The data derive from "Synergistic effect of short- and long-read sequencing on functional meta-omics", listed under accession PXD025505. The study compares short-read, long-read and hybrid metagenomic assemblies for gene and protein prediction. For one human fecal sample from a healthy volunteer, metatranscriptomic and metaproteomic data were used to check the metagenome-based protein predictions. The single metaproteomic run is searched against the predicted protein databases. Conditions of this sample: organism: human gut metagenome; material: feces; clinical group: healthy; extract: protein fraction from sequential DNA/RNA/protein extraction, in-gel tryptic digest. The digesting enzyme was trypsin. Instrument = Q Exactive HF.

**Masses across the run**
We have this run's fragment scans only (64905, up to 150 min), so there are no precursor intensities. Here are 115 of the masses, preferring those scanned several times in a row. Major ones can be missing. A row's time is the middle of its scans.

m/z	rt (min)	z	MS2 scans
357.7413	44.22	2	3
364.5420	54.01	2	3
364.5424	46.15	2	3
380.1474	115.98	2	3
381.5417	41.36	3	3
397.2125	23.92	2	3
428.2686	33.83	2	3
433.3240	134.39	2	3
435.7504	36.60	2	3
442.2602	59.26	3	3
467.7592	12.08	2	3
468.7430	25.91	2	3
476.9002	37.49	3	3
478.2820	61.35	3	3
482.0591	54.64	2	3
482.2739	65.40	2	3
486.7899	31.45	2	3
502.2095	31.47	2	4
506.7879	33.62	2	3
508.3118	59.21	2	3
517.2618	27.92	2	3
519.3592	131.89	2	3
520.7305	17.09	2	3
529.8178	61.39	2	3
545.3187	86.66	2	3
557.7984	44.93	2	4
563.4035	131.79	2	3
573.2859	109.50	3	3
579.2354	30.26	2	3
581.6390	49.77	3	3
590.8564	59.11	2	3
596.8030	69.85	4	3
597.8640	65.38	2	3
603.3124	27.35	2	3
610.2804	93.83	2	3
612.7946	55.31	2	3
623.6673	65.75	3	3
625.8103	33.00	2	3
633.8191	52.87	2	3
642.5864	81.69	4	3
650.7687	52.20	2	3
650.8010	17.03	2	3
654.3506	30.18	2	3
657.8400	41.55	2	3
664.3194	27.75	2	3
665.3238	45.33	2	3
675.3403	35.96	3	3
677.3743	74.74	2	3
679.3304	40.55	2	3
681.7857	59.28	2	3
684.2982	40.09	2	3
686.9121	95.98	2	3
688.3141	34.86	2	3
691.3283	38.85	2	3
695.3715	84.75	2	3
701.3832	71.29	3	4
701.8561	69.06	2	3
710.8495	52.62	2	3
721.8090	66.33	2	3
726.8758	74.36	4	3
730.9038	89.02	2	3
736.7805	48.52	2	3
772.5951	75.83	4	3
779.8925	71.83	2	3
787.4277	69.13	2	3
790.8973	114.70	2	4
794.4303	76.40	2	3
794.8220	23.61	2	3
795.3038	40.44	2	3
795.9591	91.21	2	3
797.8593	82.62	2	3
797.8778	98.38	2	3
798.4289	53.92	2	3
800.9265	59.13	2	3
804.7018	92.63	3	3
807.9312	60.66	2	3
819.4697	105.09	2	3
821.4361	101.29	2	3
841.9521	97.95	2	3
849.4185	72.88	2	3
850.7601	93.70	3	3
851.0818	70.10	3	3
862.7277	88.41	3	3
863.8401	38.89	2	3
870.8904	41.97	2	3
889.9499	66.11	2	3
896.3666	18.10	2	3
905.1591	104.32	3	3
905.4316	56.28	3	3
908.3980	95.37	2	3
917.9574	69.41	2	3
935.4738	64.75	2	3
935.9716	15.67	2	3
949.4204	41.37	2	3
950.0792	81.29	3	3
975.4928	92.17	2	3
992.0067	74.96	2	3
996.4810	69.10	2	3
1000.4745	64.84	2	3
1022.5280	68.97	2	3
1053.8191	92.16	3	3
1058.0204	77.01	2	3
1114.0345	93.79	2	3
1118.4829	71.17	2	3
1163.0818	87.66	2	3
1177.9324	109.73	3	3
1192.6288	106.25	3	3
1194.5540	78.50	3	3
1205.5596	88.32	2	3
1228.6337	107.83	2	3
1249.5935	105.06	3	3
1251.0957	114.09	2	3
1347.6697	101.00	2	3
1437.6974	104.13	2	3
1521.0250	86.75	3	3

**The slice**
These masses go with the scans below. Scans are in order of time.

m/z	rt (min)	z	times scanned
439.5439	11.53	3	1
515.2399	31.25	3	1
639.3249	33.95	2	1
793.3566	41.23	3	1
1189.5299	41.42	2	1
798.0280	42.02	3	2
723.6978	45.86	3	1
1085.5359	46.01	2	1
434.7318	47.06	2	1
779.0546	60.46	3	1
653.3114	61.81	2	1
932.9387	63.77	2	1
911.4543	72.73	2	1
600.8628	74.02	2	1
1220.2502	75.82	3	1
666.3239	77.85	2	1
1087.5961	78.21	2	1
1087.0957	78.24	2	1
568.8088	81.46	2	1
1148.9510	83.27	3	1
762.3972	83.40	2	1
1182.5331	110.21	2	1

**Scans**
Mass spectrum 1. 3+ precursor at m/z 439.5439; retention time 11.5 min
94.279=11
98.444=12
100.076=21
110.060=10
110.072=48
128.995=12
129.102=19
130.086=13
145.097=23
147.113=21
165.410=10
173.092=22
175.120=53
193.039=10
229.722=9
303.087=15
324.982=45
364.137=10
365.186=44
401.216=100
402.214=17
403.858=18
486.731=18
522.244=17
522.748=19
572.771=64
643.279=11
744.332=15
Best hit: unidentified

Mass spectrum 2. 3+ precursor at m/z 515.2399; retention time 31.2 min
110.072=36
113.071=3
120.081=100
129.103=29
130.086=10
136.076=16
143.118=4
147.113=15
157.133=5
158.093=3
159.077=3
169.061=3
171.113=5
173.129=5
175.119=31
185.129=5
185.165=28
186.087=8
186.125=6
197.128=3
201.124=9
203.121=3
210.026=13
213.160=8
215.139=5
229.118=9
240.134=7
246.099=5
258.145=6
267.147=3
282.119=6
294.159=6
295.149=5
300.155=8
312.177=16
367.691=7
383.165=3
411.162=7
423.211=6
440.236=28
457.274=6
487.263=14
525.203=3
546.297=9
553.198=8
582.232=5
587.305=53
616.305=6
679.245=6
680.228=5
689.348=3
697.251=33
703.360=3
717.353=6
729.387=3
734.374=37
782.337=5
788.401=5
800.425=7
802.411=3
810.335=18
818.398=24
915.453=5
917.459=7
Best hit: GSHENGDIFFQHR (confident, 99%)
Ion assignments:
110.072=36 <Imm-H>
113.071=3 <?>
120.081=100 <Imm-F>
129.103=29 <?>
130.086=10 <?>
136.076=16 <?>
143.118=4 <?>
147.113=15 <?>
157.133=5 <?>
158.093=3 <y1-NH3>
159.077=3 <?>
169.061=3 <?>
171.113=5 <?>
173.129=5 <?>
175.119=31 <y1>
185.129=5 <?>
185.165=28 <?>
186.087=8 <?>
186.125=6 <?>
197.128=3 <?>
201.124=9 <int(DI-CO)>
203.121=3 <?>
210.026=13 <?>
213.160=8 <?>
215.139=5 <?>
229.118=9 <int(DI)>
240.134=7 <?>
246.099=5 <?>
258.145=6 <?>
267.147=3 <?>
282.119=6 <b3>
294.159=6 <y4^2+>
295.149=5 <y2-NH3>
300.155=8 <?>
312.177=16 <y2>
367.691=7 <y5^2+>
383.165=3 <a4>
411.162=7 <b4>
423.211=6 <y3-NH3>
440.236=28 <y3>
457.274=6 <?>
487.263=14 <?>
525.203=3 <b5>
546.297=9 <?>
553.198=8 <?>
582.232=5 <b6>
587.305=53 <y4>
616.305=6 <?>
679.245=6 <b7-H2O>
680.228=5 <b7-NH3>
689.348=3 <?>
697.251=33 <b7>
703.360=3 <?>
717.353=6 <y5-NH3>
729.387=3 <?>
734.374=37 <y5>
782.337=5 <a8>
788.401=5 <?>
800.425=7 <?>
802.411=3 <?>
810.335=18 <b8>
818.398=24 <?>
915.453=5 <?>
917.459=7 <?>

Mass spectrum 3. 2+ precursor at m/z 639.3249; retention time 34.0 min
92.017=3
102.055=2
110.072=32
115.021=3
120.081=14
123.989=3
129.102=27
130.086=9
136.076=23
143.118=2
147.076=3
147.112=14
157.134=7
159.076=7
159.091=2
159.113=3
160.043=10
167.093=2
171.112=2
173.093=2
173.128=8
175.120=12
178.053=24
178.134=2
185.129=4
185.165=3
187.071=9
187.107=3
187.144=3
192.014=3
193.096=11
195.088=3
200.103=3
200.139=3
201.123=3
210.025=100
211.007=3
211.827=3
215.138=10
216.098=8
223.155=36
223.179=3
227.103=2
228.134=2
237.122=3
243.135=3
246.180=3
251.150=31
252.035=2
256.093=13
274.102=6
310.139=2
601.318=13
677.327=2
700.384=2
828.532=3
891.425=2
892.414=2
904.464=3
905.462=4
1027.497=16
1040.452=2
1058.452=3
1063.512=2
Best hit: HLPDDVPEEVK (confident, 98%)
Ion assignments:
92.017=3 <?>
102.055=2 <Imm-E>
110.072=32 <Imm-H>
115.021=3 <?>
120.081=14 <?>
123.989=3 <?>
129.102=27 <y1-H2O>
130.086=9 <y1-NH3>
136.076=23 <?>
143.118=2 <?>
147.076=3 <?>
147.112=14 <y1>
157.134=7 <?>
159.076=7 <?>
159.091=2 <?>
159.113=3 <?>
160.043=10 <?>
167.093=2 <?>
171.112=2 <?>
173.093=2 <?>
173.128=8 <?>
175.120=12 <?>
178.053=24 <?>
178.134=2 <?>
185.129=4 <?>
185.165=3 <?>
187.071=9 <?>
187.107=3 <?>
187.144=3 <?>
192.014=3 <?>
193.096=11 <?>
195.088=3 <?>
200.103=3 <?>
200.139=3 <?>
201.123=3 <?>
210.025=100 <?>
211.007=3 <?>
211.827=3 <?>
215.138=10 <?>
216.098=8 <?>
223.155=36 <a2>
223.179=3 <?>
227.103=2 <?>
228.134=2 <?>
237.122=3 <?>
243.135=3 <?>
246.180=3 <y2>
251.150=31 <b2>
252.035=2 <?>
256.093=13 <?>
274.102=6 <?>
310.139=2 <?>
601.318=13 <y5>
677.327=2 <b6>
700.384=2 <y6>
828.532=3 <?>
891.425=2 <?>
892.414=2 <?>
904.464=3 <?>
905.462=4 <?>
1027.497=16 <y9>
1040.452=2 <?>
1058.452=3 <?>
1063.512=2 <?>

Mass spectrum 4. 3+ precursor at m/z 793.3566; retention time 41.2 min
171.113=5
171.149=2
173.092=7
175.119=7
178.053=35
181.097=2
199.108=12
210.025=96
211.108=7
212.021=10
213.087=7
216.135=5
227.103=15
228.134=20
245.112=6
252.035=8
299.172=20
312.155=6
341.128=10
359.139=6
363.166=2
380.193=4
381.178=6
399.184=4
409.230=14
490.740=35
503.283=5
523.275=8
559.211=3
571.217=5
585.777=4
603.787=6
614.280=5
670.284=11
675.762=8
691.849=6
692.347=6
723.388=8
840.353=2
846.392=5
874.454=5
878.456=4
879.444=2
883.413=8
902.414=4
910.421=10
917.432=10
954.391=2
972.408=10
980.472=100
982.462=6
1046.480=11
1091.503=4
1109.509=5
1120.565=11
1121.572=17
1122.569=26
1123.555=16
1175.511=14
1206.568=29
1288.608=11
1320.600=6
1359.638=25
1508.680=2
Best hit: EAPTC[Carbamidomethyl]PDVSTNPEPC[Carbamidomethyl]SLNPHR (confident, 99%)
Ion assignments:
171.113=5 <?>
171.149=2 <?>
173.092=7 <a2>
175.119=7 <y1>
178.053=35 <?>
181.097=2 <?>
199.108=12 <?>
210.025=96 <?>
211.108=7 <?>
212.021=10 <?>
213.087=7 <?>
216.135=5 <?>
227.103=15 <?>
228.134=20 <?>
245.112=6 <?>
252.035=8 <?>
299.172=20 <?>
312.155=6 <int(PDV)>
341.128=10 <int(PTC[Carbamidomethyl]-H2O)>
359.139=6 <int(PTC[Carbamidomethyl])>
363.166=2 <?>
380.193=4 <?>
381.178=6 <b4-H2O>
399.184=4 <b4>
409.230=14 <y3>
490.740=35 <y8^2+>
503.283=5 <?>
523.275=8 <y4>
559.211=3 <b5>
571.217=5 <int(PTC[Carbamidomethyl]PD)>
585.777=4 <?>
603.787=6 <y10^2+>
614.280=5 <int(PDVSTN)>
670.284=11 <int(PTC[Carbamidomethyl]PDV)>
675.762=8 <?>
691.849=6 <?>
692.347=6 <?>
723.388=8 <y6>
840.353=2 <?>
846.392=5 <?>
874.454=5 <?>
878.456=4 <?>
879.444=2 <?>
883.413=8 <y7>
902.414=4 <?>
910.421=10 <y16^2+>
917.432=10 <?>
954.391=2 <?>
972.408=10 <?>
980.472=100 <y8>
982.462=6 <?>
1046.480=11 <?>
1091.503=4 <y9-H2O>
1109.509=5 <y9>
1120.565=11 <?>
1121.572=17 <?>
1122.569=26 <?>
1123.555=16 <?>
1175.511=14 <?>
1206.568=29 <y10>
1288.608=11 <?>
1320.600=6 <y11>
1359.638=25 <?>
1508.680=2 <y13>
Looks chimeric with: VQALEEANNDLENK (2+, m/z 793.89): 228.134 [b2] | 299.172 [b3] | 503.283 [y4] | 846.392 [y7] | 917.432 [y8] | 1046.480 [y9] | 1175.511 [y10] | 1359.638 [y12]

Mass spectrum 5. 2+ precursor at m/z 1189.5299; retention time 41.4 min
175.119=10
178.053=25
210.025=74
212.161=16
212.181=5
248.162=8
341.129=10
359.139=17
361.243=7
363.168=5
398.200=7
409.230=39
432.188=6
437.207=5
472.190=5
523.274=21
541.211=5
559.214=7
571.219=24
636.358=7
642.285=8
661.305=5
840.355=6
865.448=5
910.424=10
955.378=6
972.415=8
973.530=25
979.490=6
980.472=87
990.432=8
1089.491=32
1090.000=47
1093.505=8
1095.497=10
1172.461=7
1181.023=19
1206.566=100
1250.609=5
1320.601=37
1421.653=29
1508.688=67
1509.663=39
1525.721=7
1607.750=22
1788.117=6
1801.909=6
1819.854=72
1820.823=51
Same neutral mass as scan 4, at another charge and at about the same time. Recurring here: scan 4's y1, y3, y4, y8, y10, y11, y13 and y16^2+.
Best hit: EAPTC[Carbamidomethyl]PDVSTNPEPC[Carbamidomethyl]SLNPHR (confident, 99%)
Ion assignments:
175.119=10 <y1>
178.053=25 <?>
210.025=74 <?>
212.161=16 <?>
212.181=5 <?>
248.162=8 <?>
341.129=10 <int(PTC[Carbamidomethyl]-H2O)>
359.139=17 <int(PTC[Carbamidomethyl])>
361.243=7 <?>
363.168=5 <?>
398.200=7 <?>
409.230=39 <y3>
432.188=6 <?>
437.207=5 <?>
472.190=5 <?>
523.274=21 <y4>
541.211=5 <b5-H2O>
559.214=7 <b5>
571.219=24 <int(PTC[Carbamidomethyl]PD)>
636.358=7 <y5>
642.285=8 <?>
661.305=5 <?>
840.355=6 <?>
865.448=5 <?>
910.424=10 <y16^2+>
955.378=6 <?>
972.415=8 <?>
973.530=25 <?>
979.490=6 <?>
980.472=87 <y8>
990.432=8 <y17^2+>
1089.491=32 <y19^2+>
1090.000=47 <y19^2+ M+1>
1093.505=8 <?>
1095.497=10 <?>
1172.461=7 <?>
1181.023=19 <precursor-NH3^2+>
1206.566=100 <y10>
1250.609=5 <?>
1320.601=37 <y11>
1421.653=29 <y12>
1508.688=67 <y13>
1509.663=39 <?>
1525.721=7 <?>
1607.750=22 <y14>
1788.117=6 <?>
1801.909=6 <?>
1819.854=72 <y16>
1820.823=51 <?>

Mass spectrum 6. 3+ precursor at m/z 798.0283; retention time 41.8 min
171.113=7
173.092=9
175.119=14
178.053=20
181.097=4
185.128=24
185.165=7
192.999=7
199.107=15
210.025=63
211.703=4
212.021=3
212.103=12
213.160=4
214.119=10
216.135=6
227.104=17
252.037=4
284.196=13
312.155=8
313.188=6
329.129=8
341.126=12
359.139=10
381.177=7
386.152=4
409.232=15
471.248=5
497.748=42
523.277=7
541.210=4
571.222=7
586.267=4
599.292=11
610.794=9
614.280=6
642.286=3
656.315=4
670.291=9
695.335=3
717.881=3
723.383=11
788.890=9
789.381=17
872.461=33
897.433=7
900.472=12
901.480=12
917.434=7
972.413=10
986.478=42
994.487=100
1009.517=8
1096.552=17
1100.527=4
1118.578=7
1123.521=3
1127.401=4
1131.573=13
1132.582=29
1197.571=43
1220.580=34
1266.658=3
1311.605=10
Best hit: EAPTC[Carbamidomethyl]PDVSTNPEPC[Propionamide]SLNPHR (possible, 40%)
Ion assignments:
171.113=7 <?>
173.092=9 <a2>
175.119=14 <y1>
178.053=20 <?>
181.097=4 <?>
185.128=24 <?>
185.165=7 <?>
192.999=7 <?>
199.107=15 <?>
210.025=63 <?>
211.703=4 <?>
212.021=3 <?>
212.103=12 <?>
213.160=4 <?>
214.119=10 <?>
216.135=6 <?>
227.104=17 <?>
252.037=4 <?>
284.196=13 <?>
312.155=8 <int(PDV)>
313.188=6 <?>
329.129=8 <?>
341.126=12 <int(PTC[Carbamidomethyl]-H2O)>
359.139=10 <int(PTC[Carbamidomethyl])>
381.177=7 <b4-H2O>
386.152=4 <?>
409.232=15 <y3>
471.248=5 <?>
497.748=42 <y8^2+>
523.277=7 <y4>
541.210=4 <b5-H2O>
571.222=7 <?>
586.267=4 <int(PC[Propionamide]SLN)>
599.292=11 <?>
610.794=9 <y10^2+>
614.280=6 <int(PDVSTN)>
642.286=3 <?>
656.315=4 <?>
670.291=9 <?>
695.335=3 <?>
717.881=3 <?>
723.383=11 <y6>
788.890=9 <?>
789.381=17 <?>
872.461=33 <?>
897.433=7 <y7>
900.472=12 <?>
901.480=12 <?>
917.434=7 <y16^2+>
972.413=10 <?>
986.478=42 <?>
994.487=100 <y8>
1009.517=8 <?>
1096.552=17 <?>
1100.527=4 <?>
1118.578=7 <?>
1123.521=3 <y9>
1127.401=4 <?>
1131.573=13 <?>
1132.582=29 <?>
1197.571=43 <?>
1220.580=34 <y10>
1266.658=3 <?>
1311.605=10 <?>

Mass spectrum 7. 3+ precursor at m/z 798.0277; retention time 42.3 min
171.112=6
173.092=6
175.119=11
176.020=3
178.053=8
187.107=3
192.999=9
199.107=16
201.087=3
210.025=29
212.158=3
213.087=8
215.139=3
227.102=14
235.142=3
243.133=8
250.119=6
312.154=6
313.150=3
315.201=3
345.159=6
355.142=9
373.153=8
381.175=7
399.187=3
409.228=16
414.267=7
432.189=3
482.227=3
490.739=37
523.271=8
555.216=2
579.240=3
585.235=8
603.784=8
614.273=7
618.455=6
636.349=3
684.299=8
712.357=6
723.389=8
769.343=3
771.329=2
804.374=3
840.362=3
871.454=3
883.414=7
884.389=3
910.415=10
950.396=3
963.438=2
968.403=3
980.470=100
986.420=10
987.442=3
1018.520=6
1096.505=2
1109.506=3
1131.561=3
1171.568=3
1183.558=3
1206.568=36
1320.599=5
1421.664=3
Compared with scan 4, this peptide measures about 14.01 Da heavier. The peaks in common include scan 4's y7, y8, y8^2+, y9, y10, y10^2+, y11 and y16^2+.
Best hit: EAPTC[Propionamide]PDVSTNPEPC[Carbamidomethyl]SLNPHR (probable, 90%)
Ion assignments:
171.112=6 <int(PT-CO)>
173.092=6 <a2>
175.119=11 <y1>
176.020=3 <?>
178.053=8 <?>
187.107=3 <int(VS)>
192.999=9 <?>
199.107=16 <int(PT)>
201.087=3 <b2>
210.025=29 <?>
212.158=3 <?>
213.087=8 <int(PD)>
215.139=3 <?>
227.102=14 <int(PE)>
235.142=3 <?>
243.133=8 <?>
250.119=6 <?>
312.154=6 <int(PDV)>
313.150=3 <int(TNP)>
315.201=3 <?>
345.159=6 <?>
355.142=9 <int(PTC[Propionamide]-H2O)>
373.153=8 <int(PTC[Propionamide])>
381.175=7 <b4-H2O>
399.187=3 <b4>
409.228=16 <y3>
414.267=7 <?>
432.189=3 <?>
482.227=3 <y8-NH3^2+>
490.739=37 <y8^2+>
523.271=8 <y4>
555.216=2 <b5-H2O>
579.240=3 <?>
585.235=8 <int(PTC[Propionamide]PD)>
603.784=8 <y10^2+>
614.273=7 <int(PDVSTN)>
618.455=6 <?>
636.349=3 <y5>
684.299=8 <int(PTC[Propionamide]PDV)>
712.357=6 <?>
723.389=8 <y6>
769.343=3 <?>
771.329=2 <?>
804.374=3 <y14^2+>
840.362=3 <?>
871.454=3 <?>
883.414=7 <y7>
884.389=3 <b8>
910.415=10 <y16^2+>
950.396=3 <?>
963.438=2 <y8-NH3>
968.403=3 <?>
980.470=100 <y8>
986.420=10 <?>
987.442=3 <?>
1018.520=6 <?>
1096.505=2 <y19^2+>
1109.506=3 <y9>
1131.561=3 <?>
1171.568=3 <?>
1183.558=3 <?>
1206.568=36 <y10>
1320.599=5 <y11>
1421.664=3 <y12>

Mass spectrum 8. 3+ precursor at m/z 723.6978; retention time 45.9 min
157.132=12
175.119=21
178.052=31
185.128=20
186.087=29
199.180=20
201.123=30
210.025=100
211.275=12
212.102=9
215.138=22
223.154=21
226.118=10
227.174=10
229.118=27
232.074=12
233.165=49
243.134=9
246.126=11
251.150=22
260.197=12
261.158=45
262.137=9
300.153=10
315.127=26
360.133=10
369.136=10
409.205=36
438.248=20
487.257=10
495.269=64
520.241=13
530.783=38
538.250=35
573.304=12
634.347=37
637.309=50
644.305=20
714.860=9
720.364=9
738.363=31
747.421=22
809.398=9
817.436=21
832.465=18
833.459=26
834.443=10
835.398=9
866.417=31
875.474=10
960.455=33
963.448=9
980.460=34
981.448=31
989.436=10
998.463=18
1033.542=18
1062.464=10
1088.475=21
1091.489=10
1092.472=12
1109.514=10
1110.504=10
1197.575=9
Best hit: LFVHHIQNAENGATVEFDK (confident, 99%)
Ion assignments:
157.132=12 <?>
175.119=21 <?>
178.052=31 <?>
185.128=20 <?>
186.087=29 <int(NA)>
199.180=20 <?>
201.123=30 <int(TV)>
210.025=100 <?>
211.275=12 <?>
212.102=9 <?>
215.138=22 <?>
223.154=21 <int(HI-CO)>
226.118=10 <?>
227.174=10 <?>
229.118=27 <int(VE)>
232.074=12 <?>
233.165=49 <a2>
243.134=9 <?>
246.126=11 <?>
251.150=22 <int(HI)>
260.197=12 <?>
261.158=45 <b2>
262.137=9 <y2>
300.153=10 <?>
315.127=26 <int(NAE)>
360.133=10 <?>
369.136=10 <?>
409.205=36 <y3>
438.248=20 <b7^2+>
487.257=10 <?>
495.269=64 <b8^2+>
520.241=13 <y4-H2O>
530.783=38 <b9^2+>
538.250=35 <y4>
573.304=12 <?>
634.347=37 <b5>
637.309=50 <y5>
644.305=20 <?>
714.860=9 <?>
720.364=9 <y6-H2O>
738.363=31 <y6>
747.421=22 <b6>
809.398=9 <y7>
817.436=21 <?>
832.465=18 <?>
833.459=26 <?>
834.443=10 <?>
835.398=9 <?>
866.417=31 <y8>
875.474=10 <b7>
960.455=33 <?>
963.448=9 <y9-NH3>
980.460=34 <y9>
981.448=31 <?>
989.436=10 <?>
998.463=18 <?>
1033.542=18 <?>
1062.464=10 <?>
1088.475=21 <?>
1091.489=10 <y10-H2O>
1092.472=12 <y10-NH3>
1109.514=10 <y10>
1110.504=10 <?>
1197.575=9 <?>

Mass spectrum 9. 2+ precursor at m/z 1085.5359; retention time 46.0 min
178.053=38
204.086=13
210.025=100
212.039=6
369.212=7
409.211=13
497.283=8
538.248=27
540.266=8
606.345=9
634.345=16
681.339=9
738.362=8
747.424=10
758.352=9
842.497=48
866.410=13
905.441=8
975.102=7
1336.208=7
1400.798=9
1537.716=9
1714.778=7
Relative to scan 8, this peptide measures about 0.99 Da heavier. The peaks in common include scan 8's b5, b6, y3, y4, y6 and y8.
Best hit: LFVHHIQNAEN[Deamidated]GATVEFDK (likely, 80%)
Ion assignments:
178.053=38 <?>
204.086=13 <?>
210.025=100 <?>
212.039=6 <?>
369.212=7 <?>
409.211=13 <y3>
497.283=8 <b4>
538.248=27 <y4>
540.266=8 <?>
606.345=9 <a5>
634.345=16 <b5>
681.339=9 <b12^2+>
738.362=8 <y6>
747.424=10 <b6>
758.352=9 <b14-H2O^2+>
842.497=48 <?>
866.410=13 <y8>
905.441=8 <?>
975.102=7 <?>
1336.208=7 <?>
1400.798=9 <?>
1537.716=9 <?>
1714.778=7 <?>

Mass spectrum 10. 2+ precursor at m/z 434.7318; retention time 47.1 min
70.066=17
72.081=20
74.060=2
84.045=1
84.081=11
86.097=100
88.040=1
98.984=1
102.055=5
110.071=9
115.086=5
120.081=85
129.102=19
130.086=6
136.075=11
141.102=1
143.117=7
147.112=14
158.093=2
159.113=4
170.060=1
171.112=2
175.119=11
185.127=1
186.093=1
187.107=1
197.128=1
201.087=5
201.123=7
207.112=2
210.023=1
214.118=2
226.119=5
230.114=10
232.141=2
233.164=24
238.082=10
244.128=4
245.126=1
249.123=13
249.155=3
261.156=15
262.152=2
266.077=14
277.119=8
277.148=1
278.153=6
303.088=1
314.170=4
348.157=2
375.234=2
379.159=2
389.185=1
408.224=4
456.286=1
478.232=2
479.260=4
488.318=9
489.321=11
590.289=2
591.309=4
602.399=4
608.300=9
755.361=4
Best hit: LFEAFNK (probable, 85%)
Ion assignments:
70.066=17 <?>
72.081=20 <?>
74.060=2 <?>
84.045=1 <Imm-E-H2O>
84.081=11 <Imm-K-NH3>
86.097=100 <Imm-L/I>
88.040=1 <?>
98.984=1 <?>
102.055=5 <Imm-E>
110.071=9 <?>
115.086=5 <?>
120.081=85 <Imm-F>
129.102=19 <y1-H2O>
130.086=6 <y1-NH3>
136.075=11 <?>
141.102=1 <?>
143.117=7 <?>
147.112=14 <y1>
158.093=2 <?>
159.113=4 <?>
170.060=1 <?>
171.112=2 <?>
175.119=11 <?>
185.127=1 <?>
186.093=1 <?>
187.107=1 <?>
197.128=1 <?>
201.087=5 <int(EA)>
201.123=7 <?>
207.112=2 <?>
210.023=1 <?>
214.118=2 <?>
226.119=5 <?>
230.114=10 <?>
232.141=2 <?>
233.164=24 <a2>
238.082=10 <?>
244.128=4 <y2-NH3>
245.126=1 <?>
249.123=13 <?>
249.155=3 <?>
261.156=15 <b2>
262.152=2 <?>
266.077=14 <?>
277.119=8 <?>
277.148=1 <?>
278.153=6 <?>
303.088=1 <?>
314.170=4 <?>
348.157=2 <?>
375.234=2 <?>
379.159=2 <?>
389.185=1 <?>
408.224=4 <y3>
456.286=1 <?>
478.232=2 <?>
479.260=4 <y4>
488.318=9 <?>
489.321=11 <?>
590.289=2 <b5-H2O>
591.309=4 <?>
602.399=4 <?>
608.300=9 <b5>
755.361=4 <y6>

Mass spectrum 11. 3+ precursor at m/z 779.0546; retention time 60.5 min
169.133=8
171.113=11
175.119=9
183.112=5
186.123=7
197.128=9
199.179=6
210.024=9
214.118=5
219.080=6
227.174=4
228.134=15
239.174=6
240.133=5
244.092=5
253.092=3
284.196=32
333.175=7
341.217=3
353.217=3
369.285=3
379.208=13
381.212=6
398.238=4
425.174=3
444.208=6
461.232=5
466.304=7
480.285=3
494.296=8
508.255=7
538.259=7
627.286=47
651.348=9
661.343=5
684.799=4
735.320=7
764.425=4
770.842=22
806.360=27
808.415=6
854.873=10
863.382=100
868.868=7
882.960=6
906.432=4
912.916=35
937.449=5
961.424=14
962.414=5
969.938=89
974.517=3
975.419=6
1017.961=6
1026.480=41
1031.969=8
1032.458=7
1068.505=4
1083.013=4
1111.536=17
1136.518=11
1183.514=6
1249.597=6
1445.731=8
Best hit: IGIINVNAATDSC[Carbamidomethyl]VNREEGFR (confident, 99%)
Ion assignments:
169.133=8 <?>
171.113=11 <b2>
175.119=9 <y1>
183.112=5 <?>
186.123=7 <int(NV-CO)>
197.128=9 <?>
199.179=6 <int(II-CO)>
210.024=9 <?>
214.118=5 <int(NV)>
219.080=6 <?>
227.174=4 <int(II)>
228.134=15 <int(IN)>
239.174=6 <?>
240.133=5 <?>
244.092=5 <?>
253.092=3 <?>
284.196=32 <b3>
333.175=7 <?>
341.217=3 <int(IIN)>
353.217=3 <?>
369.285=3 <?>
379.208=13 <y3>
381.212=6 <?>
398.238=4 <int(GIIN)>
425.174=3 <?>
444.208=6 <?>
461.232=5 <?>
466.304=7 <?>
480.285=3 <?>
494.296=8 <b5-NH3>
508.255=7 <y4>
538.259=7 <?>
627.286=47 <y10^2+>
651.348=9 <?>
661.343=5 <?>
684.799=4 <y11^2+>
735.320=7 <y12^2+>
764.425=4 <?>
770.842=22 <y13^2+>
806.360=27 <y14^2+>
808.415=6 <?>
854.873=10 <y15-NH3^2+>
863.382=100 <y15^2+>
868.868=7 <?>
882.960=6 <?>
906.432=4 <?>
912.916=35 <y16^2+>
937.449=5 <?>
961.424=14 <y17-NH3^2+>
962.414=5 <?>
969.938=89 <y17^2+>
974.517=3 <?>
975.419=6 <?>
1017.961=6 <y18-NH3^2+>
1026.480=41 <y18^2+>
1031.969=8 <?>
1032.458=7 <?>
1068.505=4 <?>
1083.013=4 <y19^2+>
1111.536=17 <y20^2+>
1136.518=11 <?>
1183.514=6 <?>
1249.597=6 <?>
1445.731=8 <?>
Looks chimeric with: DMQDMEFTVQEGK (2+, m/z 779.33): 333.175 [y3] | 461.232 [y4] | 808.415 [y7] | 1068.505 [y9]

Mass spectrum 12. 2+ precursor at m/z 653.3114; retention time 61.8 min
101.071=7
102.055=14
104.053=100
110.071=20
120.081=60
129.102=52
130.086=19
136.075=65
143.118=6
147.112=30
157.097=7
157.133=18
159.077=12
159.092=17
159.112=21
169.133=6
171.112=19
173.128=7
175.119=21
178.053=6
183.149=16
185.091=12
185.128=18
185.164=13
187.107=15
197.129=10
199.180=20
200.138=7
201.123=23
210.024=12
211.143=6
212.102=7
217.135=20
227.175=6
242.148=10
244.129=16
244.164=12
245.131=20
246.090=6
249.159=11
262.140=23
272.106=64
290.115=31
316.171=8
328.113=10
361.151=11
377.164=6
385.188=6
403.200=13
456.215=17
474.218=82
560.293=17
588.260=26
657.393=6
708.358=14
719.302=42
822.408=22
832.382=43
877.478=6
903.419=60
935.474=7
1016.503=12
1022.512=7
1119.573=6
Best hit: ASMLAIMNPDDK (confident, 99%)
Ion assignments:
101.071=7 <?>
102.055=14 <?>
104.053=100 <Imm-M>
110.071=20 <?>
120.081=60 <?>
129.102=52 <y1-H2O>
130.086=19 <y1-NH3>
136.075=65 <?>
143.118=6 <?>
147.112=30 <y1>
157.097=7 <?>
157.133=18 <int(LA-CO)>
159.077=12 <b2>
159.092=17 <?>
159.112=21 <?>
169.133=6 <?>
171.112=19 <?>
173.128=7 <?>
175.119=21 <?>
178.053=6 <?>
183.149=16 <?>
185.091=12 <?>
185.128=18 <int(LA)>
185.164=13 <?>
187.107=15 <?>
197.129=10 <?>
199.180=20 <?>
200.138=7 <?>
201.123=23 <?>
210.024=12 <?>
211.143=6 <?>
212.102=7 <int(NP)>
217.135=20 <int(ML-CO)>
227.175=6 <?>
242.148=10 <?>
244.129=16 <y2-H2O>
244.164=12 <?>
245.131=20 <int(ML)>
246.090=6 <int(MN)>
249.159=11 <?>
262.140=23 <y2>
272.106=64 <b3-H2O>
290.115=31 <b3>
316.171=8 <?>
328.113=10 <int(PDD)>
361.151=11 <?>
377.164=6 <y3>
385.188=6 <b4-H2O>
403.200=13 <b4>
456.215=17 <?>
474.218=82 <y4>
560.293=17 <?>
588.260=26 <y5>
657.393=6 <?>
708.358=14 <?>
719.302=42 <y6>
822.408=22 <?>
832.382=43 <y7>
877.478=6 <?>
903.419=60 <y8>
935.474=7 <?>
1016.503=12 <y9>
1022.512=7 <?>
1119.573=6 <?>

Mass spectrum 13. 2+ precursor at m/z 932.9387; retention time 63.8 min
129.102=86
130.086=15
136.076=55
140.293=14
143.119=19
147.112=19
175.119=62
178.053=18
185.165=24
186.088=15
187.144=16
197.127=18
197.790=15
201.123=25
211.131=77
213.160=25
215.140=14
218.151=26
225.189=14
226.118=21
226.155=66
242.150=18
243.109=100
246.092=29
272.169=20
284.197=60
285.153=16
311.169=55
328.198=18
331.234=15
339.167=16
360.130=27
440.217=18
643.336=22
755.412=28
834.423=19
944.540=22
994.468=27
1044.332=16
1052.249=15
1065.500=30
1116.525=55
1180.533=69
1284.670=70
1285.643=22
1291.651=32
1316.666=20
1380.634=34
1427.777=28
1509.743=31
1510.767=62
Best hit: ANGLESLDAC[Carbamidomethyl]NEM[Oxidation]LLAK (confident, 99%)
Ion assignments:
129.102=86 <y1-H2O>
130.086=15 <y1-NH3>
136.076=55 <?>
140.293=14 <?>
143.119=19 <?>
147.112=19 <y1>
175.119=62 <?>
178.053=18 <?>
185.165=24 <?>
186.088=15 <b2>
187.144=16 <?>
197.127=18 <?>
197.790=15 <?>
201.123=25 <y2-NH3>
211.131=77 <?>
213.160=25 <?>
215.140=14 <?>
218.151=26 <y2>
225.189=14 <?>
226.118=21 <?>
226.155=66 <?>
242.150=18 <?>
243.109=100 <b3>
246.092=29 <?>
272.169=20 <?>
284.197=60 <?>
285.153=16 <int(NGL)>
311.169=55 <?>
328.198=18 <?>
331.234=15 <y3>
339.167=16 <b4-NH3>
360.130=27 <?>
440.217=18 <?>
643.336=22 <?>
755.412=28 <?>
834.423=19 <y7>
944.540=22 <?>
994.468=27 <y8>
1044.332=16 <?>
1052.249=15 <?>
1065.500=30 <y9>
1116.525=55 <?>
1180.533=69 <y10>
1284.670=70 <?>
1285.643=22 <?>
1291.651=32 <?>
1316.666=20 <?>
1380.634=34 <y12>
1427.777=28 <?>
1509.743=31 <?>
1510.767=62 <?>

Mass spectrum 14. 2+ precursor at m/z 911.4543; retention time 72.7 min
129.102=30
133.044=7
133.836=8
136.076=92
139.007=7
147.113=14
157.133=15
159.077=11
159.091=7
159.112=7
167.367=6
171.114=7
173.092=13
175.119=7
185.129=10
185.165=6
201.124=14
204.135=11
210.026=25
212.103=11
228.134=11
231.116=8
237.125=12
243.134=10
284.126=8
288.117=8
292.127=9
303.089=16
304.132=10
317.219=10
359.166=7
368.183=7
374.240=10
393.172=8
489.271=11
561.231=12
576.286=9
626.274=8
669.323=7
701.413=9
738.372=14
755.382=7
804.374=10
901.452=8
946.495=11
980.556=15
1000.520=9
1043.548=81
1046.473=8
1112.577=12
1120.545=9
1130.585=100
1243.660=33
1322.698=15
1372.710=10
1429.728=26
Best hit: GAYTGEISPNMLVDAGVK (confident, 99%)
Ion assignments:
129.102=30 <y1-H2O>
133.044=7 <?>
133.836=8 <?>
136.076=92 <Imm-Y>
139.007=7 <?>
147.113=14 <y1>
157.133=15 <?>
159.077=11 <int(TG)>
159.091=7 <?>
159.112=7 <?>
167.367=6 <?>
171.114=7 <?>
173.092=13 <?>
175.119=7 <?>
185.129=10 <?>
185.165=6 <?>
201.124=14 <int(IS)>
204.135=11 <?>
210.026=25 <?>
212.103=11 <int(PN)>
228.134=11 <int(AGV)>
231.116=8 <?>
237.125=12 <?>
243.134=10 <int(EI)>
284.126=8 <?>
288.117=8 <int(TGE)>
292.127=9 <b3>
303.089=16 <?>
304.132=10 <?>
317.219=10 <?>
359.166=7 <?>
368.183=7 <?>
374.240=10 <y4>
393.172=8 <b4>
489.271=11 <y5>
561.231=12 <b6-H2O>
576.286=9 <?>
626.274=8 <?>
669.323=7 <?>
701.413=9 <y7>
738.372=14 <?>
755.382=7 <?>
804.374=10 <?>
901.452=8 <?>
946.495=11 <y9>
980.556=15 <?>
1000.520=9 <?>
1043.548=81 <y10>
1046.473=8 <?>
1112.577=12 <y11-H2O>
1120.545=9 <?>
1130.585=100 <y11>
1243.660=33 <y12>
1322.698=15 <?>
1372.710=10 <y13>
1429.728=26 <y14>

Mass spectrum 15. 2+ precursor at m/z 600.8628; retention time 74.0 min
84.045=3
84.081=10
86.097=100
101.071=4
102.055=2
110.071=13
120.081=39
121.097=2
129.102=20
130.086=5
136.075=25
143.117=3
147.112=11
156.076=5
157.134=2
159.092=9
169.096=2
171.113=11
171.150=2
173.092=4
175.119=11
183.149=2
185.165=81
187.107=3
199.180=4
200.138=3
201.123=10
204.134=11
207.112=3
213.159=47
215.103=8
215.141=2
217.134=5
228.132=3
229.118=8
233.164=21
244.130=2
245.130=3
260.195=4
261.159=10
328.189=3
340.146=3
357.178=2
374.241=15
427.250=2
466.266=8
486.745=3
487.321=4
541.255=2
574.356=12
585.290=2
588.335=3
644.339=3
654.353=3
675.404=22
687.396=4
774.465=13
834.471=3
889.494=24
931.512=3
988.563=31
Best hit: LVVDVTSLGLGK (confident, 99%)
Ion assignments:
84.045=3 <?>
84.081=10 <Imm-K-NH3>
86.097=100 <Imm-L/I>
101.071=4 <?>
102.055=2 <?>
110.071=13 <?>
120.081=39 <?>
121.097=2 <?>
129.102=20 <y1-H2O>
130.086=5 <y1-NH3>
136.075=25 <?>
143.117=3 <int(LG-CO)>
147.112=11 <y1>
156.076=5 <?>
157.134=2 <?>
159.092=9 <?>
169.096=2 <?>
171.113=11 <int(LG)>
171.150=2 <?>
173.092=4 <?>
175.119=11 <?>
183.149=2 <?>
185.165=81 <a2>
187.107=3 <y2-NH3>
199.180=4 <?>
200.138=3 <?>
201.123=10 <int(VT)>
204.134=11 <y2>
207.112=3 <?>
213.159=47 <b2>
215.103=8 <int(VD)>
215.141=2 <?>
217.134=5 <?>
228.132=3 <int(GLG)>
229.118=8 <?>
233.164=21 <?>
244.130=2 <?>
245.130=3 <?>
260.195=4 <?>
261.159=10 <?>
328.189=3 <?>
340.146=3 <?>
357.178=2 <?>
374.241=15 <y4>
427.250=2 <b4>
466.266=8 <?>
486.745=3 <?>
487.321=4 <y5>
541.255=2 <?>
574.356=12 <y6>
585.290=2 <?>
588.335=3 <?>
644.339=3 <?>
654.353=3 <?>
675.404=22 <y7>
687.396=4 <?>
774.465=13 <y8>
834.471=3 <?>
889.494=24 <y9>
931.512=3 <?>
988.563=31 <y10>

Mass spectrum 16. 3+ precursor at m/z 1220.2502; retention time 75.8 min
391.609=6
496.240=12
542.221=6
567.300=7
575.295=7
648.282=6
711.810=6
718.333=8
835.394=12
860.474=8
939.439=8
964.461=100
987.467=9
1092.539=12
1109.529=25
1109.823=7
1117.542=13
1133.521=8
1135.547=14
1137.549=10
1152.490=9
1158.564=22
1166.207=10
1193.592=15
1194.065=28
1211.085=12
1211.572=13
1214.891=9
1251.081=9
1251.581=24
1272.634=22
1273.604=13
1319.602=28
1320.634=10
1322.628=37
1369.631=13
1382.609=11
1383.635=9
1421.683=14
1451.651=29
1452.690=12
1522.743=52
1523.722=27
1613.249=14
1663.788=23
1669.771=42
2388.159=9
Best hit: no confident match

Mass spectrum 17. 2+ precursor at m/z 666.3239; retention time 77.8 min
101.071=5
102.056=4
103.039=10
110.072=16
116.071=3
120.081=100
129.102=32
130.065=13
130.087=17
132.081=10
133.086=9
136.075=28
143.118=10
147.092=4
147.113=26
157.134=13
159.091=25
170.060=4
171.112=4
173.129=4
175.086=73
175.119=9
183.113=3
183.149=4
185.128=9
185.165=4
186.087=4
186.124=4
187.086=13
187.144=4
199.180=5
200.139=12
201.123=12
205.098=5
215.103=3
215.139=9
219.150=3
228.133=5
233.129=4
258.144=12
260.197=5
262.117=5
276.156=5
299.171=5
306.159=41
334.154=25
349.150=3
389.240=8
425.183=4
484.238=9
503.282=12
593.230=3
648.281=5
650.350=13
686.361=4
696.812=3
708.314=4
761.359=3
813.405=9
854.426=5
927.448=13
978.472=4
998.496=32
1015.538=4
Best hit: FWANYFNIEK (confident, 99%)
Ion assignments:
101.071=5 <?>
102.056=4 <Imm-E>
103.039=10 <?>
110.072=16 <?>
116.071=3 <?>
120.081=100 <Imm-F>
129.102=32 <y1-H2O>
130.065=13 <?>
130.087=17 <y1-NH3>
132.081=10 <?>
133.086=9 <?>
136.075=28 <Imm-Y>
143.118=10 <?>
147.092=4 <?>
147.113=26 <y1>
157.134=13 <?>
159.091=25 <Imm-W>
170.060=4 <?>
171.112=4 <?>
173.129=4 <?>
175.086=73 <?>
175.119=9 <?>
183.113=3 <?>
183.149=4 <?>
185.128=9 <?>
185.165=4 <?>
186.087=4 <int(AN)>
186.124=4 <?>
187.086=13 <?>
187.144=4 <?>
199.180=5 <?>
200.139=12 <int(NI-CO)>
201.123=12 <?>
205.098=5 <?>
215.103=3 <?>
215.139=9 <?>
219.150=3 <?>
228.133=5 <int(NI)>
233.129=4 <?>
258.144=12 <y2-H2O>
260.197=5 <?>
262.117=5 <int(FN)>
276.156=5 <y2>
299.171=5 <?>
306.159=41 <a2>
334.154=25 <b2>
349.150=3 <int(ANY)>
389.240=8 <y3>
425.183=4 <int(NYF)>
484.238=9 <?>
503.282=12 <y4>
593.230=3 <?>
648.281=5 <?>
650.350=13 <y5>
686.361=4 <?>
696.812=3 <?>
708.314=4 <?>
761.359=3 <?>
813.405=9 <y6>
854.426=5 <?>
927.448=13 <y7>
978.472=4 <?>
998.496=32 <y8>
1015.538=4 <?>

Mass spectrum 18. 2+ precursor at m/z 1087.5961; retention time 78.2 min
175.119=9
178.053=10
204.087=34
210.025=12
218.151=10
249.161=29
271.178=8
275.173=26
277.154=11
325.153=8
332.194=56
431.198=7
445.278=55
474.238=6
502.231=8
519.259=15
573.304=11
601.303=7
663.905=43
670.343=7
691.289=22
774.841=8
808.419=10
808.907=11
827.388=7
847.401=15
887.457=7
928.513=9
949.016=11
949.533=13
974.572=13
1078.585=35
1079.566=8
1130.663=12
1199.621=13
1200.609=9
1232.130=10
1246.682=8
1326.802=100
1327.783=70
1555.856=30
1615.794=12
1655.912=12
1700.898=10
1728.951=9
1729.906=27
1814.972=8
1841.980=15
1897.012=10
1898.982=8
Best hit: YLGNAVNDPVRPFTAILGGAK picked at isotope +1 (confident, 99%)
Ion assignments:
175.119=9 <?>
178.053=10 <?>
204.087=34 <?>
210.025=12 <?>
218.151=10 <y2>
249.161=29 <a2>
271.178=8 <?>
275.173=26 <y3>
277.154=11 <b2>
325.153=8 <?>
332.194=56 <y4>
431.198=7 <b4-NH3>
445.278=55 <y5>
474.238=6 <?>
502.231=8 <b5-NH3>
519.259=15 <b5>
573.304=11 <?>
601.303=7 <b6-NH3>
663.905=43 <y13^2+>
670.343=7 <?>
691.289=22 <?>
774.841=8 <?>
808.419=10 <b15^2+>
808.907=11 <?>
827.388=7 <?>
847.401=15 <b8>
887.457=7 <?>
928.513=9 <?>
949.016=11 <y19^2+>
949.533=13 <?>
974.572=13 <y10>
1078.585=35 <precursor-NH3^2+>
1079.566=8 <?>
1130.663=12 <y11>
1199.621=13 <b11>
1200.609=9 <?>
1232.130=10 <?>
1246.682=8 <?>
1326.802=100 <y13>
1327.783=70 <?>
1555.856=30 <y15>
1615.794=12 <b15>
1655.912=12 <?>
1700.898=10 <?>
1728.951=9 <?>
1729.906=27 <?>
1814.972=8 <?>
1841.980=15 <b17>
1897.012=10 <y19>
1898.982=8 <b18>

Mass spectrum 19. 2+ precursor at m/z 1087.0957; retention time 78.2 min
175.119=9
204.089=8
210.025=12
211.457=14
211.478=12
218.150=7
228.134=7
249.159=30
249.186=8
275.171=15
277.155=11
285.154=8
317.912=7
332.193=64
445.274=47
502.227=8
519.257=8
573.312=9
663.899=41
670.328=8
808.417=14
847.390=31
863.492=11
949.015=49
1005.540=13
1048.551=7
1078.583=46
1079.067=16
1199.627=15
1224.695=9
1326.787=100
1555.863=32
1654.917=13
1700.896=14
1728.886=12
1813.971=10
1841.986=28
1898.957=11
Best hit: YLGNAVNDPVRPFTAILGGAK (confident, 99%)
Ion assignments:
175.119=9 <?>
204.089=8 <?>
210.025=12 <?>
211.457=14 <?>
211.478=12 <?>
218.150=7 <y2>
228.134=7 <int(LGG)>
249.159=30 <a2>
249.186=8 <?>
275.171=15 <y3>
277.155=11 <b2>
285.154=8 <int(LGN)>
317.912=7 <?>
332.193=64 <y4>
445.274=47 <y5>
502.227=8 <b5-NH3>
519.257=8 <b5>
573.312=9 <?>
663.899=41 <y13^2+>
670.328=8 <?>
808.417=14 <b15^2+>
847.390=31 <b8>
863.492=11 <y17^2+>
949.015=49 <y19^2+>
1005.540=13 <?>
1048.551=7 <?>
1078.583=46 <precursor-NH3^2+>
1079.067=16 <?>
1199.627=15 <b11>
1224.695=9 <?>
1326.787=100 <y13>
1555.863=32 <y15>
1654.917=13 <y16>
1700.896=14 <?>
1728.886=12 <b16>
1813.971=10 <?>
1841.986=28 <b17>
1898.957=11 <?>

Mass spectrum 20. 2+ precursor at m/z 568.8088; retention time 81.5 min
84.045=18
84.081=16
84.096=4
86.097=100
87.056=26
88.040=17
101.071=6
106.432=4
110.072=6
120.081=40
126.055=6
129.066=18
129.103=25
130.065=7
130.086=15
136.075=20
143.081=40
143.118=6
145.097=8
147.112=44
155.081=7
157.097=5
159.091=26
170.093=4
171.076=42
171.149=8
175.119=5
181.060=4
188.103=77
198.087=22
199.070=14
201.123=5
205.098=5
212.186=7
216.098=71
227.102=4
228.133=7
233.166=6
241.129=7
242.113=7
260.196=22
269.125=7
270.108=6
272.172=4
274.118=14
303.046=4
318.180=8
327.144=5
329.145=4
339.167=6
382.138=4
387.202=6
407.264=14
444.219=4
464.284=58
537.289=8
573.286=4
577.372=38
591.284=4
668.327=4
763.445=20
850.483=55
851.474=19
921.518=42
Best hit: NTASWLGFLK (confident, 99%)
Ion assignments:
84.045=18 <?>
84.081=16 <Imm-K-NH3>
84.096=4 <?>
86.097=100 <Imm-L/I>
87.056=26 <a1>
88.040=17 <?>
101.071=6 <?>
106.432=4 <?>
110.072=6 <?>
120.081=40 <Imm-F>
126.055=6 <?>
129.066=18 <?>
129.103=25 <y1-H2O>
130.065=7 <?>
130.086=15 <y1-NH3>
136.075=20 <?>
143.081=40 <?>
143.118=6 <?>
145.097=8 <?>
147.112=44 <y1>
155.081=7 <?>
157.097=5 <?>
159.091=26 <Imm-W>
170.093=4 <?>
171.076=42 <?>
171.149=8 <?>
175.119=5 <?>
181.060=4 <?>
188.103=77 <a2>
198.087=22 <b2-H2O>
199.070=14 <b2-NH3>
201.123=5 <?>
205.098=5 <int(GF)>
212.186=7 <?>
216.098=71 <b2>
227.102=4 <?>
228.133=7 <?>
233.166=6 <?>
241.129=7 <?>
242.113=7 <?>
260.196=22 <y2>
269.125=7 <b3-H2O>
270.108=6 <b3-NH3>
272.172=4 <?>
274.118=14 <int(SW)>
303.046=4 <?>
318.180=8 <int(LGF)>
327.144=5 <?>
329.145=4 <?>
339.167=6 <?>
382.138=4 <?>
387.202=6 <int(SWL)>
407.264=14 <y3>
444.219=4 <?>
464.284=58 <y4>
537.289=8 <?>
573.286=4 <?>
577.372=38 <y5>
591.284=4 <?>
668.327=4 <?>
763.445=20 <y6>
850.483=55 <y7>
851.474=19 <?>
921.518=42 <y8>

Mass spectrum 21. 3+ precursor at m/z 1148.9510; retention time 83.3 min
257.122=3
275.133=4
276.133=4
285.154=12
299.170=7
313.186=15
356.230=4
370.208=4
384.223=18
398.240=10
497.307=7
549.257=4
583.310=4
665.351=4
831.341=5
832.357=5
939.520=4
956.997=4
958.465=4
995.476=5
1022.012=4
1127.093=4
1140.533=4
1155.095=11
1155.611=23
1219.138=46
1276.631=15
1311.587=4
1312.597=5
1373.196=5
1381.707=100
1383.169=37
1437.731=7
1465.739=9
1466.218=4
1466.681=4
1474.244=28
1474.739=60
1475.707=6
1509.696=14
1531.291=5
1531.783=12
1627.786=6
Best hit: VVNALGQPIDGAGPIETTEFRPIESPAPGIIER picked at isotope +1 (likely, 75%); alternatively VVNALGQ[Deamidated]PIDGAGPIETTEFRPIESPAPGIIER (unlikely, 10%)
Ion assignments (top candidate):
257.122=3 <?>
275.133=4 <?>
276.133=4 <?>
285.154=12 <int(VNA)>
299.170=7 <int(NAL)>
313.186=15 <b3>
356.230=4 <?>
370.208=4 <int(ALGQ)>
384.223=18 <b4>
398.240=10 <?>
497.307=7 <b5>
549.257=4 <?>
583.310=4 <?>
665.351=4 <b7-NH3>
831.341=5 <?>
832.357=5 <?>
939.520=4 <y9>
956.997=4 <y17^2+>
958.465=4 <?>
995.476=5 <?>
1022.012=4 <?>
1127.093=4 <?>
1140.533=4 <?>
1155.095=11 <y21^2+>
1155.611=23 <?>
1219.138=46 <y23^2+>
1276.631=15 <y24^2+>
1311.587=4 <?>
1312.597=5 <?>
1373.196=5 <y26-NH3^2+>
1381.707=100 <y26^2+>
1383.169=37 <?>
1437.731=7 <?>
1465.739=9 <y28-NH3^2+>
1466.218=4 <?>
1466.681=4 <?>
1474.244=28 <y28^2+>
1474.739=60 <y28^2+ M+1>
1475.707=6 <?>
1509.696=14 <?>
1531.291=5 <?>
1531.783=12 <b16>
1627.786=6 <?>

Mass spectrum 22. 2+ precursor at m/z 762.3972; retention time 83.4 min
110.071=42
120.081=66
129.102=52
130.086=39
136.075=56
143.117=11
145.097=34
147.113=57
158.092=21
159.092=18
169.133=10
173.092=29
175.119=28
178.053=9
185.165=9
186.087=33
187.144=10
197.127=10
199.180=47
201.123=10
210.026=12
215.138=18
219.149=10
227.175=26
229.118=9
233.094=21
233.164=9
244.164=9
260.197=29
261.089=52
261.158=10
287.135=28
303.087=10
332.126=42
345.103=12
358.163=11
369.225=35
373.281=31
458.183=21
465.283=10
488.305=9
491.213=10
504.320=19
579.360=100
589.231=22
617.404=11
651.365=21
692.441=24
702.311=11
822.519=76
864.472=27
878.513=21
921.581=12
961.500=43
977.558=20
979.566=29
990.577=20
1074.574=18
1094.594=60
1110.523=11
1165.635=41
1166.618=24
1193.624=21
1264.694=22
Best hit: unknown

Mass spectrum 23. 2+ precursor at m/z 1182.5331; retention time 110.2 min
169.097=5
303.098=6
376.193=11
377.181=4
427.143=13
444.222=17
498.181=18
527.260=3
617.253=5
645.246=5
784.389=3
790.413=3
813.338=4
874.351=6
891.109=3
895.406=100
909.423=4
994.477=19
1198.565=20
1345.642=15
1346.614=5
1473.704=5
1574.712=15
Best hit: C[Carbamidomethyl]WPAFQTQFGFVPC[Carbamidomethyl]YVNSR (probable, 90%)
Ion assignments:
169.097=5 <int(PA)>
303.098=6 <?>
376.193=11 <y3>
377.181=4 <int(FQT)>
427.143=13 <?>
444.222=17 <int(PAFQ)>
498.181=18 <?>
527.260=3 <?>
617.253=5 <?>
645.246=5 <?>
784.389=3 <?>
790.413=3 <?>
813.338=4 <?>
874.351=6 <b7-NH3>
891.109=3 <?>
895.406=100 <y7>
909.423=4 <?>
994.477=19 <y8>
1198.565=20 <y10>
1345.642=15 <y11>
1346.614=5 <?>
1473.704=5 <y12>
1574.712=15 <?>

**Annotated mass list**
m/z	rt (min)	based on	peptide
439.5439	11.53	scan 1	unknown
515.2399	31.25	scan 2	GSHENGDIFFQHR
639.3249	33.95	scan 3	HLPDDVPEEVK
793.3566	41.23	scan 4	EAPTC[Carbamidomethyl]PDVSTNPEPC[Carbamidomethyl]SLNPHR
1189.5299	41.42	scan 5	EAPTC[Carbamidomethyl]PDVSTNPEPC[Carbamidomethyl]SLNPHR
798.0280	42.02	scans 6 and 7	EAPTC[Propionamide]PDVSTNPEPC[Carbamidomethyl]SLNPHR
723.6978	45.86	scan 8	LFVHHIQNAENGATVEFDK
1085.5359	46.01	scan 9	LFVHHIQNAEN[Deamidated]GATVEFDK (uncertain)
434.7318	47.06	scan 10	LFEAFNK
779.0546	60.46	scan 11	IGIINVNAATDSC[Carbamidomethyl]VNREEGFR
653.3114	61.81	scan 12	ASMLAIMNPDDK
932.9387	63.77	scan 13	ANGLESLDAC[Carbamidomethyl]NEM[Oxidation]LLAK
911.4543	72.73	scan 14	GAYTGEISPNMLVDAGVK
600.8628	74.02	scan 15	LVVDVTSLGLGK
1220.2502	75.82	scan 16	unknown
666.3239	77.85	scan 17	FWANYFNIEK
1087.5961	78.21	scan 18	YLGNAVNDPVRPFTAILGGAK picked at isotope +1
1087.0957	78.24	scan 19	YLGNAVNDPVRPFTAILGGAK
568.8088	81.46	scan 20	NTASWLGFLK
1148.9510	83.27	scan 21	VVNALGQPIDGAGPIETTEFRPIESPAPGIIER picked at isotope +1 (uncertain)
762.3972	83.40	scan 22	unknown
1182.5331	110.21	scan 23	C[Carbamidomethyl]WPAFQTQFGFVPC[Carbamidomethyl]YVNSR